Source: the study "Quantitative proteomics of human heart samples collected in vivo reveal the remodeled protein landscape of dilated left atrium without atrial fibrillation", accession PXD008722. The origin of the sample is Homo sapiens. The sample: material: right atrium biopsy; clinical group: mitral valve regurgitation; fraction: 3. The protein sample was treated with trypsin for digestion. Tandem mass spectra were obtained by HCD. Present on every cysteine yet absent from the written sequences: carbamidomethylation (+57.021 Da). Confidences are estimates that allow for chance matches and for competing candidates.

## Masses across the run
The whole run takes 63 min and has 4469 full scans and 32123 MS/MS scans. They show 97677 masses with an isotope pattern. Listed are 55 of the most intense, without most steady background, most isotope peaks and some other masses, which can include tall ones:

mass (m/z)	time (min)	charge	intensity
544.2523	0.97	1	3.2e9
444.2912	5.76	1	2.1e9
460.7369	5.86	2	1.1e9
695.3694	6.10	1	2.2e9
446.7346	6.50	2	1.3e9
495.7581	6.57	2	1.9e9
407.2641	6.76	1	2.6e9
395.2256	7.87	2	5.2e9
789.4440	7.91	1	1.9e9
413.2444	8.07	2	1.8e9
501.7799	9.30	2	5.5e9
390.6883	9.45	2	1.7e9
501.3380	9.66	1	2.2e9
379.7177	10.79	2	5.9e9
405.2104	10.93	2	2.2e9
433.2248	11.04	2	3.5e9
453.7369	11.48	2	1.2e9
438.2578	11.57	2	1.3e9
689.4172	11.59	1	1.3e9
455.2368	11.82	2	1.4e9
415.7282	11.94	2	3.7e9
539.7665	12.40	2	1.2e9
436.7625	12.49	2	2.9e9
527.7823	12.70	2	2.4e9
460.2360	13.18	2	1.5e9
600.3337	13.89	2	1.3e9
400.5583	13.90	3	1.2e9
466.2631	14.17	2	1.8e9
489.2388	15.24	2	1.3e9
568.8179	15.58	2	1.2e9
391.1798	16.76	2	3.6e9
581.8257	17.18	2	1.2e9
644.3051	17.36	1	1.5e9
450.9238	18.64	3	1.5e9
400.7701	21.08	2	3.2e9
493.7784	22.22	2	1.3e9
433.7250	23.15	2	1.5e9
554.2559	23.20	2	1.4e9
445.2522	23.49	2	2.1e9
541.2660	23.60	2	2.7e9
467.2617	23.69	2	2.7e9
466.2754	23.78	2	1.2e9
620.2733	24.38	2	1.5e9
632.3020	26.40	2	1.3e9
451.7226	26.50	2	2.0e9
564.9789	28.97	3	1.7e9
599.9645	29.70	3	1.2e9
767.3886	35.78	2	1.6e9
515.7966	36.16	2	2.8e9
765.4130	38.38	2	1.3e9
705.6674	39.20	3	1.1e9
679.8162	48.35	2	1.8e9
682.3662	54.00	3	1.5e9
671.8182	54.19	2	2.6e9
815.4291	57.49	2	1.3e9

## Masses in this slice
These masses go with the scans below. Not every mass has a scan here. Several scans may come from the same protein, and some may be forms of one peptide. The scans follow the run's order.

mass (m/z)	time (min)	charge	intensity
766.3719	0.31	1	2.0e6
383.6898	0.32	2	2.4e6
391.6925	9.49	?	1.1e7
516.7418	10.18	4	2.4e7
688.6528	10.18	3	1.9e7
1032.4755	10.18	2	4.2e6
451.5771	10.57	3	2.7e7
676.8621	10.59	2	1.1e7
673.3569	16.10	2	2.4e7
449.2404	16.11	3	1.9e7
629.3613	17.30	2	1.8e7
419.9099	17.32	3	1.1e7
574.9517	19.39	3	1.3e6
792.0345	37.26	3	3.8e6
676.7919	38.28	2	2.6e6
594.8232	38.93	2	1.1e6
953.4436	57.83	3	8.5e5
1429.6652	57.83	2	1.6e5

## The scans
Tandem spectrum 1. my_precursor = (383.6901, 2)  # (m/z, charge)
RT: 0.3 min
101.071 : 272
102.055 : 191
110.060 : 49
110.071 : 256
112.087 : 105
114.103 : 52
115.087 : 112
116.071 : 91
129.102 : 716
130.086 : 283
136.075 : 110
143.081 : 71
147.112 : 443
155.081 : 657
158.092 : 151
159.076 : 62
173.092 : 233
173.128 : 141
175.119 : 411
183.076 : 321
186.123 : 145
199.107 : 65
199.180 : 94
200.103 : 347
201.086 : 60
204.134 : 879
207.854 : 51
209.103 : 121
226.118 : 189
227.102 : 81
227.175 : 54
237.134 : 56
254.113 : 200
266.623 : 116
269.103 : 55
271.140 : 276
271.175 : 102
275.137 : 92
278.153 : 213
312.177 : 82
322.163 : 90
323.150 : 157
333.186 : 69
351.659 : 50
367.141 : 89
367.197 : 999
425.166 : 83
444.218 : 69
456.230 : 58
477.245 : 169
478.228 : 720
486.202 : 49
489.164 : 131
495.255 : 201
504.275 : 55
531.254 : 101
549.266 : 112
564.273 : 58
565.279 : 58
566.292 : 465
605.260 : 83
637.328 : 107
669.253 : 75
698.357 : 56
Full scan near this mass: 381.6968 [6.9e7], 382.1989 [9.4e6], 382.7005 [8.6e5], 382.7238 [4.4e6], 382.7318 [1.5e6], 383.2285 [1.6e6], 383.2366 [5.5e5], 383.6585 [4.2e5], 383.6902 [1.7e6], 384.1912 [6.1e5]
Hits:
1. EAAQYGK (secure, 99%)
Matched peaks: 101.07 (imm Q); 102.06 (a1); 115.09 (internal-AA-CO); 129.10 (y1-H2O); 130.09 (y1-NH3); 136.08 (imm Y); 143.08 (internal-AA); 147.11 (y1); 173.09 (a2); 183.08 (b2-H2O); 186.12 (y2-H2O); 200.10 (internal-AQ); 201.09 (b2); 204.13 (y2); 254.11 (b3-H2O); 271.14 (internal-AAQ); 275.14 (y5-NH3++); 367.20 (y3); 477.25 (y4-H2O); 478.23 (y4-NH3); 495.26 (y4); 549.27 (y5-NH3); 566.29 (y5); 637.33 (y6)

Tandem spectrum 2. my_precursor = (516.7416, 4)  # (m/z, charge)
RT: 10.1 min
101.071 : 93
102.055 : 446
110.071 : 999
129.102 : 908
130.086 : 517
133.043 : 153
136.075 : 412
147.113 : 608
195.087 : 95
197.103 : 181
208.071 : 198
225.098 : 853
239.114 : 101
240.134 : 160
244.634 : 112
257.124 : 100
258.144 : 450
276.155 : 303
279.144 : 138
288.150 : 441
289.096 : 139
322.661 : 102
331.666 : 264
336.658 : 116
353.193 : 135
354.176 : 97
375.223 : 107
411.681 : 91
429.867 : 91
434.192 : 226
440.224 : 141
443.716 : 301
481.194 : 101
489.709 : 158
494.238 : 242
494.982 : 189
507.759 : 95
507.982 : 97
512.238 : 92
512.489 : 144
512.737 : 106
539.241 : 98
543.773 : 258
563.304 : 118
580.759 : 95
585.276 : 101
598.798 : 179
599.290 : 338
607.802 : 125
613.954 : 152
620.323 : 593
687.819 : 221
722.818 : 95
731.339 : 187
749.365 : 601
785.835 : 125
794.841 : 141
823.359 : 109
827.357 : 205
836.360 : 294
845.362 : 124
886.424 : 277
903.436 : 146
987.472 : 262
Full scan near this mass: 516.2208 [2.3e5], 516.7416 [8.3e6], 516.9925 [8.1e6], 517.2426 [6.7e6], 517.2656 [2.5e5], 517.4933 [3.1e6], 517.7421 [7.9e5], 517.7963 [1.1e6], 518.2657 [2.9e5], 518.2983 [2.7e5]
Hits:
1. SHKSYSCQVTHEGSTVEK (secure, 99%)
Matched peaks: 101.07 (imm Q); 102.06 (imm E); 110.07 (imm H); 129.10 (y1-H2O); 130.09 (y1-NH3); 133.04 (imm C(cam)); 136.08 (imm Y); 147.11 (y1); 197.10 (a2); 225.10 (b2); 239.11 (internal-TH); 258.14 (y2-H2O); 276.16 (y2); 289.10 (internal-CQ); 336.66 (b6-H2O++); 353.19 (b3); 375.22 (y3); 440.22 (b4); 443.72 (y8++); 481.19 (b8-NH3++); 489.71 (b8++); 494.24 (y9++); 494.98 (y17++++); 512.24 (prec-H2O++++); 512.49 (prec-NH3++++); 512.74 (prec-NH3++++ 13C); 539.24 (b9++); 543.77 (y10++); 563.30 (y5); 580.76 (b10-H2O++); 585.28 (b5-H2O); 598.80 (y11-H2O++); 599.29 (y11-NH3++); 607.80 (y11++); 613.95 (y16+++); 620.32 (y6); 687.82 (y12++); 722.82 (b12++); 731.34 (y13++); 749.37 (y7); 785.84 (b14-H2O++); 794.84 (b14++); 836.36 (b15-H2O++); 845.36 (b15++); 886.42 (y8); 987.47 (y9)

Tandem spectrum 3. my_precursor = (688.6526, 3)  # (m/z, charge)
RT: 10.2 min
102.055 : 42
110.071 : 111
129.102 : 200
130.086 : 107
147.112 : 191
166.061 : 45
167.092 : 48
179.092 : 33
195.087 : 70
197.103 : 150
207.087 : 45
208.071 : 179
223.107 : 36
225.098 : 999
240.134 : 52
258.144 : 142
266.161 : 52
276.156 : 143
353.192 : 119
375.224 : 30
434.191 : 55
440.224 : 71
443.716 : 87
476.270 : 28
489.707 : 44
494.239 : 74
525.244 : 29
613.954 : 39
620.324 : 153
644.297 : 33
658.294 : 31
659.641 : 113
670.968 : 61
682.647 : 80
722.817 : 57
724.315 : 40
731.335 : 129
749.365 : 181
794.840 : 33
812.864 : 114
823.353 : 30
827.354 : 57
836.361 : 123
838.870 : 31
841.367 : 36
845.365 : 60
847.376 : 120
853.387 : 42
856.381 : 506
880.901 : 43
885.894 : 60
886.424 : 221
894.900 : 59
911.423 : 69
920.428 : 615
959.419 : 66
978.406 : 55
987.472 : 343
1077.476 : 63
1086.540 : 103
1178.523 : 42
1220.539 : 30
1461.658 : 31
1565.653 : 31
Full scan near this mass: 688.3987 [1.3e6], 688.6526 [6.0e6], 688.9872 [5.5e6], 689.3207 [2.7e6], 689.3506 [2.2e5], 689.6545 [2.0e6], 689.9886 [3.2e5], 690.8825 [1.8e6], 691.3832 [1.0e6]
Same neutral mass as scan 2, in a different charge state and at about the same time. Shared peaks include that scan's y6, y7, y8, y8++, y9, y9++, y13++ and y16+++.
Hits:
1. SHKSYSCQVTHEGSTVEK (secure, 99%)
Matched peaks: 102.06 (imm E); 110.07 (imm H); 129.10 (y1-H2O); 130.09 (y1-NH3); 147.11 (y1); 197.10 (a2); 207.09 (b2-H2O); 225.10 (b2); 258.14 (y2-H2O); 266.16 (internal-HK); 276.16 (y2); 353.19 (b3); 375.22 (y3); 440.22 (b4); 443.72 (y8++); 476.27 (y4); 489.71 (b8++); 494.24 (y9++); 613.95 (y16+++); 620.32 (y6); 658.29 (b11++); 659.64 (y17+++); 682.65 (prec-H2O+++); 722.82 (b12++); 731.34 (y13++); 749.37 (y7); 794.84 (b14++); 812.86 (y14++); 836.36 (b15-H2O++); 845.37 (b15++); 847.38 (y15-H2O++); 856.38 (y15++); 885.89 (b16-H2O++); 886.42 (y8); 894.90 (b16++); 911.42 (y16-H2O++); 920.43 (y16++); 959.42 (b17++); 978.41 (b8); 987.47 (y9); 1077.48 (b9); 1086.54 (y10); 1178.52 (b10); 1461.66 (y13)

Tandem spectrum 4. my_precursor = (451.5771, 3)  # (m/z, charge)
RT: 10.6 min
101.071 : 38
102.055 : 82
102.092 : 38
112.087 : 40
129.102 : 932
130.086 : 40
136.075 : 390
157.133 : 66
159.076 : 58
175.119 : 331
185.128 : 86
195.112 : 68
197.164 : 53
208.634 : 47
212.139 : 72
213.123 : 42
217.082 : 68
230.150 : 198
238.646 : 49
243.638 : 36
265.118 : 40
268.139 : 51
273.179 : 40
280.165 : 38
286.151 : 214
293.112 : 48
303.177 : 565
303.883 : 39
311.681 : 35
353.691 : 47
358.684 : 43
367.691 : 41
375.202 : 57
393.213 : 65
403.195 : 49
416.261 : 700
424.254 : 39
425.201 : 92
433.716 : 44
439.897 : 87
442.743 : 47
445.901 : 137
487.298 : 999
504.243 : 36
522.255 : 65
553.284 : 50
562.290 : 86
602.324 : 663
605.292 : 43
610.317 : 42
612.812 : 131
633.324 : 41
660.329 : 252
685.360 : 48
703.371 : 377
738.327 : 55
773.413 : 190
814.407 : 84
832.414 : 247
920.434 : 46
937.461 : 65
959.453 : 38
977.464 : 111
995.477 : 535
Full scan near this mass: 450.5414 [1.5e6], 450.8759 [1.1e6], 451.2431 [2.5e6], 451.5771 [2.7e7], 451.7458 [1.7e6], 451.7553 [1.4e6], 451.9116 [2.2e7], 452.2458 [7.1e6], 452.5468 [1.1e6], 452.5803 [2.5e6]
Hits:
1. KEVSKYSDIQR (probable, 90%)
Matched peaks: 101.07 (imm Q); 102.06 (imm E); 112.09 (imm R-NH3); 136.08 (imm Y); 175.12 (y1); 208.63 (y3++); 230.15 (a2); 286.15 (y2-NH3); 303.18 (y2); 416.26 (y3); 445.90 (prec-NH3+++); 612.81 (y10++); 920.43 (b8-NH3); 937.46 (b8)

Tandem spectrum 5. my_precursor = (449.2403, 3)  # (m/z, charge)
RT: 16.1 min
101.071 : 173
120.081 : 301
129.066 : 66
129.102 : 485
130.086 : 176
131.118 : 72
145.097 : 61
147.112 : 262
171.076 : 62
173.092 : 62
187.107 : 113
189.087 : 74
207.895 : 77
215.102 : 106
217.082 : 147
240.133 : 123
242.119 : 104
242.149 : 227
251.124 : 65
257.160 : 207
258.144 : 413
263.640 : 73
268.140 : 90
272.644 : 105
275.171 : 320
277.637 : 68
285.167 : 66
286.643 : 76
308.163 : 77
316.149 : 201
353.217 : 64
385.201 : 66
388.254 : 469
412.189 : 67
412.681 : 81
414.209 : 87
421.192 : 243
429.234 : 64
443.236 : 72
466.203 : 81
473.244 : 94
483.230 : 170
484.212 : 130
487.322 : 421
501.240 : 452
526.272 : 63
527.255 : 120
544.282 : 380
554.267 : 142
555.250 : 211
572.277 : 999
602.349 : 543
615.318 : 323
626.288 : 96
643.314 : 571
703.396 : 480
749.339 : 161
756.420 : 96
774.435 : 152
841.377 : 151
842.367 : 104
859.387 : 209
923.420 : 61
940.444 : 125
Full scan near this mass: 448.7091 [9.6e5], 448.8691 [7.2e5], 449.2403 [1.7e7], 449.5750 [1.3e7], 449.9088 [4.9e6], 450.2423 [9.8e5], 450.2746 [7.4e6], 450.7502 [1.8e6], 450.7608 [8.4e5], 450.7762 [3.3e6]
Hits:
1. QRESAATDVLQK (secure, 99%)
Matched peaks: 101.07 (a1); 129.10 (y1-H2O); 130.09 (y1-NH3); 145.10 (internal-AT-CO); 147.11 (y1); 173.09 (internal-AT); 187.11 (internal-DV-CO); 189.09 (internal-ES-CO); 215.10 (internal-DV); 217.08 (internal-ES); 242.12 (b4-H2O++); 242.15 (internal-LQ); 251.12 (b4++); 257.16 (y2-H2O); 258.14 (y2-NH3); 268.14 (b2-NH3); 275.17 (y2); 277.64 (b5-H2O++); 285.17 (b2); 286.64 (b5++); 316.15 (internal-TDV); 388.25 (y3); 414.21 (b3); 421.19 (b8-H2O++); 429.23 (internal-TDVL); 443.24 (prec-H2O+++); 473.24 (a4); 483.23 (b4-H2O); 484.21 (b4-NH3); 487.32 (y4); 501.24 (b4); 544.28 (a5); 554.27 (b5-H2O); 555.25 (b5-NH3); 572.28 (b5); 602.35 (y5); 615.32 (a6); 626.29 (b6-NH3); 643.31 (b6); 703.40 (y6); 756.42 (y7-H2O); 774.44 (y7); 841.38 (b8-H2O); 842.37 (b8-NH3); 859.39 (b8); 940.44 (b9-H2O)

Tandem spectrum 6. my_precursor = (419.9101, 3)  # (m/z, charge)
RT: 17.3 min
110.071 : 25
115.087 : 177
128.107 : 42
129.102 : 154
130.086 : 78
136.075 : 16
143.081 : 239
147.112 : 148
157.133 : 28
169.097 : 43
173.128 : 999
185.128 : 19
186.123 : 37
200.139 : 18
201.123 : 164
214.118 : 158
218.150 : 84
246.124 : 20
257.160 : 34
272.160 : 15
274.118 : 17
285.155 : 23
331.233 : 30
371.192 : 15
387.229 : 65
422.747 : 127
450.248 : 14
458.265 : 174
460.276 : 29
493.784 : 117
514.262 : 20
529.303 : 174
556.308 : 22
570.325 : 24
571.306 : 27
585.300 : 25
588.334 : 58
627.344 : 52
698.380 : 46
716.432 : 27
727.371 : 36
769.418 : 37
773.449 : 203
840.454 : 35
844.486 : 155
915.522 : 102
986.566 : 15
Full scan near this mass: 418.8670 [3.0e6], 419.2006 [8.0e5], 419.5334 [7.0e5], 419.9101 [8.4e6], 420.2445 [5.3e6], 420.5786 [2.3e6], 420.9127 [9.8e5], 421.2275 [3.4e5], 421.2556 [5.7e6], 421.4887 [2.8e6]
Hits:
1. SLAAAAGKQELAK (secure, 99%)
Matched peaks: 115.09 (internal-AA-CO); 129.10 (y1-H2O); 130.09 (y1-NH3); 143.08 (internal-AA); 147.11 (y1); 157.13 (internal-LA-CO); 173.13 (a2); 185.13 (internal-LA); 186.12 (internal-GK); 200.14 (y2-H2O); 201.12 (b2); 214.12 (internal-AAA); 218.15 (y2); 257.16 (internal-KQ); 272.16 (b3); 285.16 (internal-AAAA); 331.23 (y3); 371.19 (internal-QEL); 387.23 (y7++); 422.75 (y8++); 458.27 (y9++); 460.28 (y4); 493.78 (y10++); 529.30 (y11++); 556.31 (b12++); 570.33 (y5-H2O); 571.31 (y5-NH3); 588.33 (y5); 716.43 (y6); 773.45 (y7); 844.49 (y8); 915.52 (y9); 986.57 (y10)

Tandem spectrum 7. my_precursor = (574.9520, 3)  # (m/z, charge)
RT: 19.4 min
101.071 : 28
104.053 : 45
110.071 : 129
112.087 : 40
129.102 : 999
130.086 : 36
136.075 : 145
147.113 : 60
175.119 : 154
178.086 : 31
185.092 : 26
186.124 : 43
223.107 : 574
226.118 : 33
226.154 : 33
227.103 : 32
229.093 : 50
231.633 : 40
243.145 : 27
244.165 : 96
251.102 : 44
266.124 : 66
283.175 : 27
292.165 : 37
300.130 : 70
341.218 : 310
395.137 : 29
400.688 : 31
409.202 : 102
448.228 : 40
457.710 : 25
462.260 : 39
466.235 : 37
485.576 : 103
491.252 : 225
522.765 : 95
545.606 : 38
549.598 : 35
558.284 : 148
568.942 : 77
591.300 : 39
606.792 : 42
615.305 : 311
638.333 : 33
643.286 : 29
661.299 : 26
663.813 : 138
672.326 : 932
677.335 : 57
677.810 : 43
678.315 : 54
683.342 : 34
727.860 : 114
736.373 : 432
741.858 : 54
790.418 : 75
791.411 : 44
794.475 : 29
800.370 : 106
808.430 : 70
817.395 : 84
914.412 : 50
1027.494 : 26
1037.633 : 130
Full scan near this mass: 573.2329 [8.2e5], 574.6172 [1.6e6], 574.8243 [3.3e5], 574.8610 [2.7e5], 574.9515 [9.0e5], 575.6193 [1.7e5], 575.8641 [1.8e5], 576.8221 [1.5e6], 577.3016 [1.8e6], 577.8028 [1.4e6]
Hits:
1. SYKNNALNPEEMRR selected as M+1 (secure, 99%)
Matched peaks: 104.05 (imm M); 112.09 (imm R-NH3); 136.08 (imm Y); 175.12 (y1); 223.11 (a2); 227.10 (internal-PE); 229.09 (internal-NN); 231.63 (y3++); 243.15 (internal-KN); 251.10 (b2); 292.17 (internal-YK); 300.13 (internal-NNA); 400.69 (y6-NH3++); 409.20 (y6++); 457.71 (y7-NH3++); 462.26 (y3); 491.25 (y12+++); 522.77 (y8++); 545.61 (y13+++); 558.28 (y9++); 568.94 (prec-NH3+++); 591.30 (y4); 606.79 (y10-NH3++); 615.31 (y10++); 643.29 (internal-PEEMR); 663.81 (y11-NH3++); 672.33 (y11++); 678.32 (b6); 727.86 (y12-NH3++); 736.37 (y12++); 800.37 (y6-NH3); 817.40 (y6); 914.41 (y7-NH3); 1027.49 (y8-NH3)

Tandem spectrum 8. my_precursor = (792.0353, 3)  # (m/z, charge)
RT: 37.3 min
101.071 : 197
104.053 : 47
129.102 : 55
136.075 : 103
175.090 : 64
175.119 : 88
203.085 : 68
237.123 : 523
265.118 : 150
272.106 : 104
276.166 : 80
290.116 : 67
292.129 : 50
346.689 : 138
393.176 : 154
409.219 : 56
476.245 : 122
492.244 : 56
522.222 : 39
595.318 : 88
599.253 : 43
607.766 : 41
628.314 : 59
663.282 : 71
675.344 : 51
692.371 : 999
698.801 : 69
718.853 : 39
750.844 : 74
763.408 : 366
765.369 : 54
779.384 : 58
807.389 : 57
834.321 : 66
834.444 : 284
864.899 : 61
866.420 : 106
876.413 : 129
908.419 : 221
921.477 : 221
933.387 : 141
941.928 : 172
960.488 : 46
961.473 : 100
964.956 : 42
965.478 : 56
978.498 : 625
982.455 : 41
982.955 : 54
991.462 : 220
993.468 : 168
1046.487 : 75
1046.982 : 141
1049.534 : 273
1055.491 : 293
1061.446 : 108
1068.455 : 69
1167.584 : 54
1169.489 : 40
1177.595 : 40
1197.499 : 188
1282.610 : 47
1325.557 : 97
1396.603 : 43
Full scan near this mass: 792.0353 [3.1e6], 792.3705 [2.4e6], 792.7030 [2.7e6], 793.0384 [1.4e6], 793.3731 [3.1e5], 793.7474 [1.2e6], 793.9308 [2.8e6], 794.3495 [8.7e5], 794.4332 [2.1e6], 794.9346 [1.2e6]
Hits:
1. TYQVMRECEQAGSAAPSVFSR (secure, 99%)
Matched peaks: 101.07 (imm Q); 104.05 (imm M); 136.08 (imm Y); 175.12 (y1); 237.12 (a2); 265.12 (b2); 292.13 (internal-YQ); 346.69 (y6++); 393.18 (b3); 409.22 (y3); 492.24 (b4); 595.32 (y5); 599.25 (b9++); 663.28 (b10++); 675.34 (y6-NH3); 692.37 (y6); 698.80 (b11++); 763.41 (y7); 779.38 (b6); 834.44 (y8); 876.41 (y16++); 908.42 (b7); 921.48 (y9); 941.93 (y17++); 960.49 (y10-H2O); 961.47 (y10-NH3); 978.50 (y10); 982.46 (y18-H2O++); 982.96 (y18-NH3++); 991.46 (y18++); 1046.49 (y19-H2O++); 1046.98 (y19-NH3++); 1049.53 (y11); 1055.49 (y19++); 1068.46 (b8); 1177.60 (y12); 1197.50 (b9); 1325.56 (b10); 1396.60 (b11)

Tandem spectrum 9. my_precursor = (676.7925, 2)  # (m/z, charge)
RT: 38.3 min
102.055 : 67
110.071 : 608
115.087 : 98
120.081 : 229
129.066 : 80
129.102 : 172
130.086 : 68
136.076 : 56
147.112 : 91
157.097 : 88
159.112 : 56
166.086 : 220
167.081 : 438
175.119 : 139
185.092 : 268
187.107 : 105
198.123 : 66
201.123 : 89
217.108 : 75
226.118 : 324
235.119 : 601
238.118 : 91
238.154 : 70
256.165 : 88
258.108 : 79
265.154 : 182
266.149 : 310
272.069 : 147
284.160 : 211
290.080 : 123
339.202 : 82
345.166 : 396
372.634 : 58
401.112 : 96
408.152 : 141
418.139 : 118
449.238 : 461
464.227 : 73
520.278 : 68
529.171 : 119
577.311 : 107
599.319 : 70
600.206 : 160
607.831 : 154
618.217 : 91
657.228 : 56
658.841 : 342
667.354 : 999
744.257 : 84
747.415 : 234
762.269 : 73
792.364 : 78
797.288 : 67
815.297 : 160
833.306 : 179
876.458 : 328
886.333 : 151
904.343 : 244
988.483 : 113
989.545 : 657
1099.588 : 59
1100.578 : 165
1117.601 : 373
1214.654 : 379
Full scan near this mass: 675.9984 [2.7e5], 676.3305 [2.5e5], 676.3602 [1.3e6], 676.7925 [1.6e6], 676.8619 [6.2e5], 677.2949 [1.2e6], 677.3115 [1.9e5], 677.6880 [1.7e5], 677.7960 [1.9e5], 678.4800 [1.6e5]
Hits:
1. ECEQAGSAAPSVF (secure, 99%)
Matched peaks: 102.06 (a1); 120.08 (imm F); 166.09 (y1); 265.15 (y2); 266.15 (internal-PSV-H2O); 272.07 (b2-H2O); 284.16 (internal-PSV); 290.08 (b2); 401.11 (b3-H2O); 418.14 (internal-CEQ); 449.24 (y4); 520.28 (y5); 529.17 (b4-H2O); 600.21 (b5-H2O); 618.22 (b5); 657.23 (b6-H2O); 744.26 (b7-H2O); 762.27 (b7); 815.30 (b8-H2O); 833.31 (b8); 886.33 (b9-H2O); 904.34 (b9)

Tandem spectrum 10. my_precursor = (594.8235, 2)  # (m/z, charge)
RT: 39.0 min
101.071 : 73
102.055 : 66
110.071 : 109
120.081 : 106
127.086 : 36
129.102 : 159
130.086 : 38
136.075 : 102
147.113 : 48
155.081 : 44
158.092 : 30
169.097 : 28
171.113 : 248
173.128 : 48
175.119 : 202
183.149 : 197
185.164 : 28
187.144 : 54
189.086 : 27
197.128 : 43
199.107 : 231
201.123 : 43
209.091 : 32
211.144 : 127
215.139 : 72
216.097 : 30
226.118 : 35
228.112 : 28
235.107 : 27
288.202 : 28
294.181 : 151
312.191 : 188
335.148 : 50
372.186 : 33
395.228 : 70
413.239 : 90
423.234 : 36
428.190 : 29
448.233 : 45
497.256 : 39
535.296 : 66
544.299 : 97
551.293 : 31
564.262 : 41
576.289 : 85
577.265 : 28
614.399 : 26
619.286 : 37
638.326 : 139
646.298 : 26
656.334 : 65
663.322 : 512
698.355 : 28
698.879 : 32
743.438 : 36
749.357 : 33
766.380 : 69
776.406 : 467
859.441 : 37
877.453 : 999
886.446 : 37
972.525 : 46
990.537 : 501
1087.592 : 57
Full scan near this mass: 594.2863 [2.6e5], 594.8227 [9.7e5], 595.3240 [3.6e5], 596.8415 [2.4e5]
Hits:
1. TPLTLSQLCR (secure, 99%)
Matched peaks: 101.07 (imm Q); 158.09 (y1-NH3); 171.11 (a2); 173.13 (internal-LS-CO); 175.12 (y1); 183.15 (internal-PL-CO); 187.14 (internal-LT-CO); 197.13 (internal-LT-H2O); 199.11 (b2); 201.12 (internal-LS); 211.14 (internal-PL); 215.14 (internal-LT); 216.10 (internal-SQ); 294.18 (b3-H2O); 312.19 (b3); 335.15 (y2); 395.23 (b4-H2O); 413.24 (b4); 448.23 (y3); 535.30 (y9-H2O++); 544.30 (y9++); 576.29 (y4); 646.30 (y5-NH3); 663.32 (y5); 776.41 (y6); 859.44 (y7-H2O); 877.45 (y7); 972.53 (y8-H2O); 990.54 (y8); 1087.59 (y9)

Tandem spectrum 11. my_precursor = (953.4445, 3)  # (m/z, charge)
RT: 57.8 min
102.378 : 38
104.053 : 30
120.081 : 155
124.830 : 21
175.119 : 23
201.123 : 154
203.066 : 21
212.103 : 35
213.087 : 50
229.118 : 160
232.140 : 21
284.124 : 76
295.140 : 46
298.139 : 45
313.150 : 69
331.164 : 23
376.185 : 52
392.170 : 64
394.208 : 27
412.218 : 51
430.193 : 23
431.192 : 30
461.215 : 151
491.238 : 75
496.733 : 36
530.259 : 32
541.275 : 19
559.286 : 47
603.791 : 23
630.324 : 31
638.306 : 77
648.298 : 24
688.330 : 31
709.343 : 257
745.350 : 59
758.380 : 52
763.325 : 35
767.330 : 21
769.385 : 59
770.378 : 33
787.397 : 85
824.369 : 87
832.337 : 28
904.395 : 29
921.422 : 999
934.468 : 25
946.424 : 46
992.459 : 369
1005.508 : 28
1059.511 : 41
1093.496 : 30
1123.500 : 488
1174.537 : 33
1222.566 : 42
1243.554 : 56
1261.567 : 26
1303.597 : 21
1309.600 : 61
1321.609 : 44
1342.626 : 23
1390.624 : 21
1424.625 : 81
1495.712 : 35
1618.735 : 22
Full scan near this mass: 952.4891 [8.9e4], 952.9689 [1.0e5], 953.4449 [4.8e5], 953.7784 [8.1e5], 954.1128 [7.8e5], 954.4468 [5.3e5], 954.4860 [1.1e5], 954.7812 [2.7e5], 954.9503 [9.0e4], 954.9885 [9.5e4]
Hits:
1. DIFPNTVFADSNIDSVMAPDAFVCGR (secure, 99%)
Matched peaks: 104.05 (imm M); 120.08 (imm F); 175.12 (y1); 201.12 (a2); 203.07 (internal-DS); 212.10 (internal-PN); 213.09 (internal-PD); 229.12 (b2); 232.14 (y2); 284.12 (internal-APD); 295.14 (internal-PNT-H2O); 313.15 (internal-PNT); 376.19 (b3); 392.17 (y3); 412.22 (internal-PNTV); 430.19 (internal-DSNI); 431.19 (internal-PDAF); 461.22 (y8++); 491.24 (y4); 496.73 (y9++); 530.26 (internal-PDAFV); 559.29 (internal-PNTVF); 630.32 (internal-PNTVFA); 638.31 (y5); 688.33 (b6); 709.34 (y6); 769.39 (b7-H2O); 787.40 (b7); 824.37 (y7); 904.40 (y8-NH3); 921.42 (y8); 934.47 (b8); 992.46 (y9); 1005.51 (b9); 1123.50 (y10); 1222.57 (y11); 1303.60 (b12-H2O); 1309.60 (y12); 1321.61 (b12); 1424.63 (y13); 1618.74 (b15-H2O)

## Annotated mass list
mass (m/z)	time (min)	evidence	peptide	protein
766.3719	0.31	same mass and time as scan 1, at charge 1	EAAQYGK	TXNRD1
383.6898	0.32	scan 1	EAAQYGK	TXNRD1
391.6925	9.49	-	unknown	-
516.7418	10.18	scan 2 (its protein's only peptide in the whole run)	SHKSYSCQVTHEGSTVEK	IGLC3 (rests on one peptide)
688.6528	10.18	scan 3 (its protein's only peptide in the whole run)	SHKSYSCQVTHEGSTVEK	IGLC3 (rests on one peptide)
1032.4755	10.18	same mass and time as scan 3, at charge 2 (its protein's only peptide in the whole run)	SHKSYSCQVTHEGSTVEK	IGLC3 (rests on one peptide)
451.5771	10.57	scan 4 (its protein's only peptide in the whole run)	KEVSKYSDIQR	PDGFRA (rests on one peptide)
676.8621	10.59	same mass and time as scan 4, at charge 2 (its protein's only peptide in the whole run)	KEVSKYSDIQR	PDGFRA (rests on one peptide)
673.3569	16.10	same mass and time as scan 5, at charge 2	QRESAATDVLQK	DNAJC11
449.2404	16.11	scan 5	QRESAATDVLQK	DNAJC11
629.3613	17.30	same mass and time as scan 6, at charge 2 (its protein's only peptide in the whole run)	SLAAAAGKQELAK	SST (rests on one peptide)
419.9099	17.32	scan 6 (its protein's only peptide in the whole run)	SLAAAAGKQELAK	SST (rests on one peptide)
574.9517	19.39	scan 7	SYKNNALNPEEMRR selected as M+1	KPNA6
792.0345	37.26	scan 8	TYQVMRECEQAGSAAPSVFSR	MUSTN1
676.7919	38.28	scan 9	ECEQAGSAAPSVF	MUSTN1
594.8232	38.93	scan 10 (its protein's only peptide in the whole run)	TPLTLSQLCR	ASB13 (rests on one peptide)
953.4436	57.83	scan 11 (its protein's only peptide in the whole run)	DIFPNTVFADSNIDSVMAPDAFVCGR	F11 (rests on one peptide)
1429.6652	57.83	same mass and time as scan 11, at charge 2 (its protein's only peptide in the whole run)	DIFPNTVFADSNIDSVMAPDAFVCGR	F11 (rests on one peptide)

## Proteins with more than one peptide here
- Scans 8 and 9: 2 peptides of Musculoskeletal embryonic nuclear protein 1 (MUSTN1, Q8IVN3). These scans cover residues 40-60 of its 82 residues.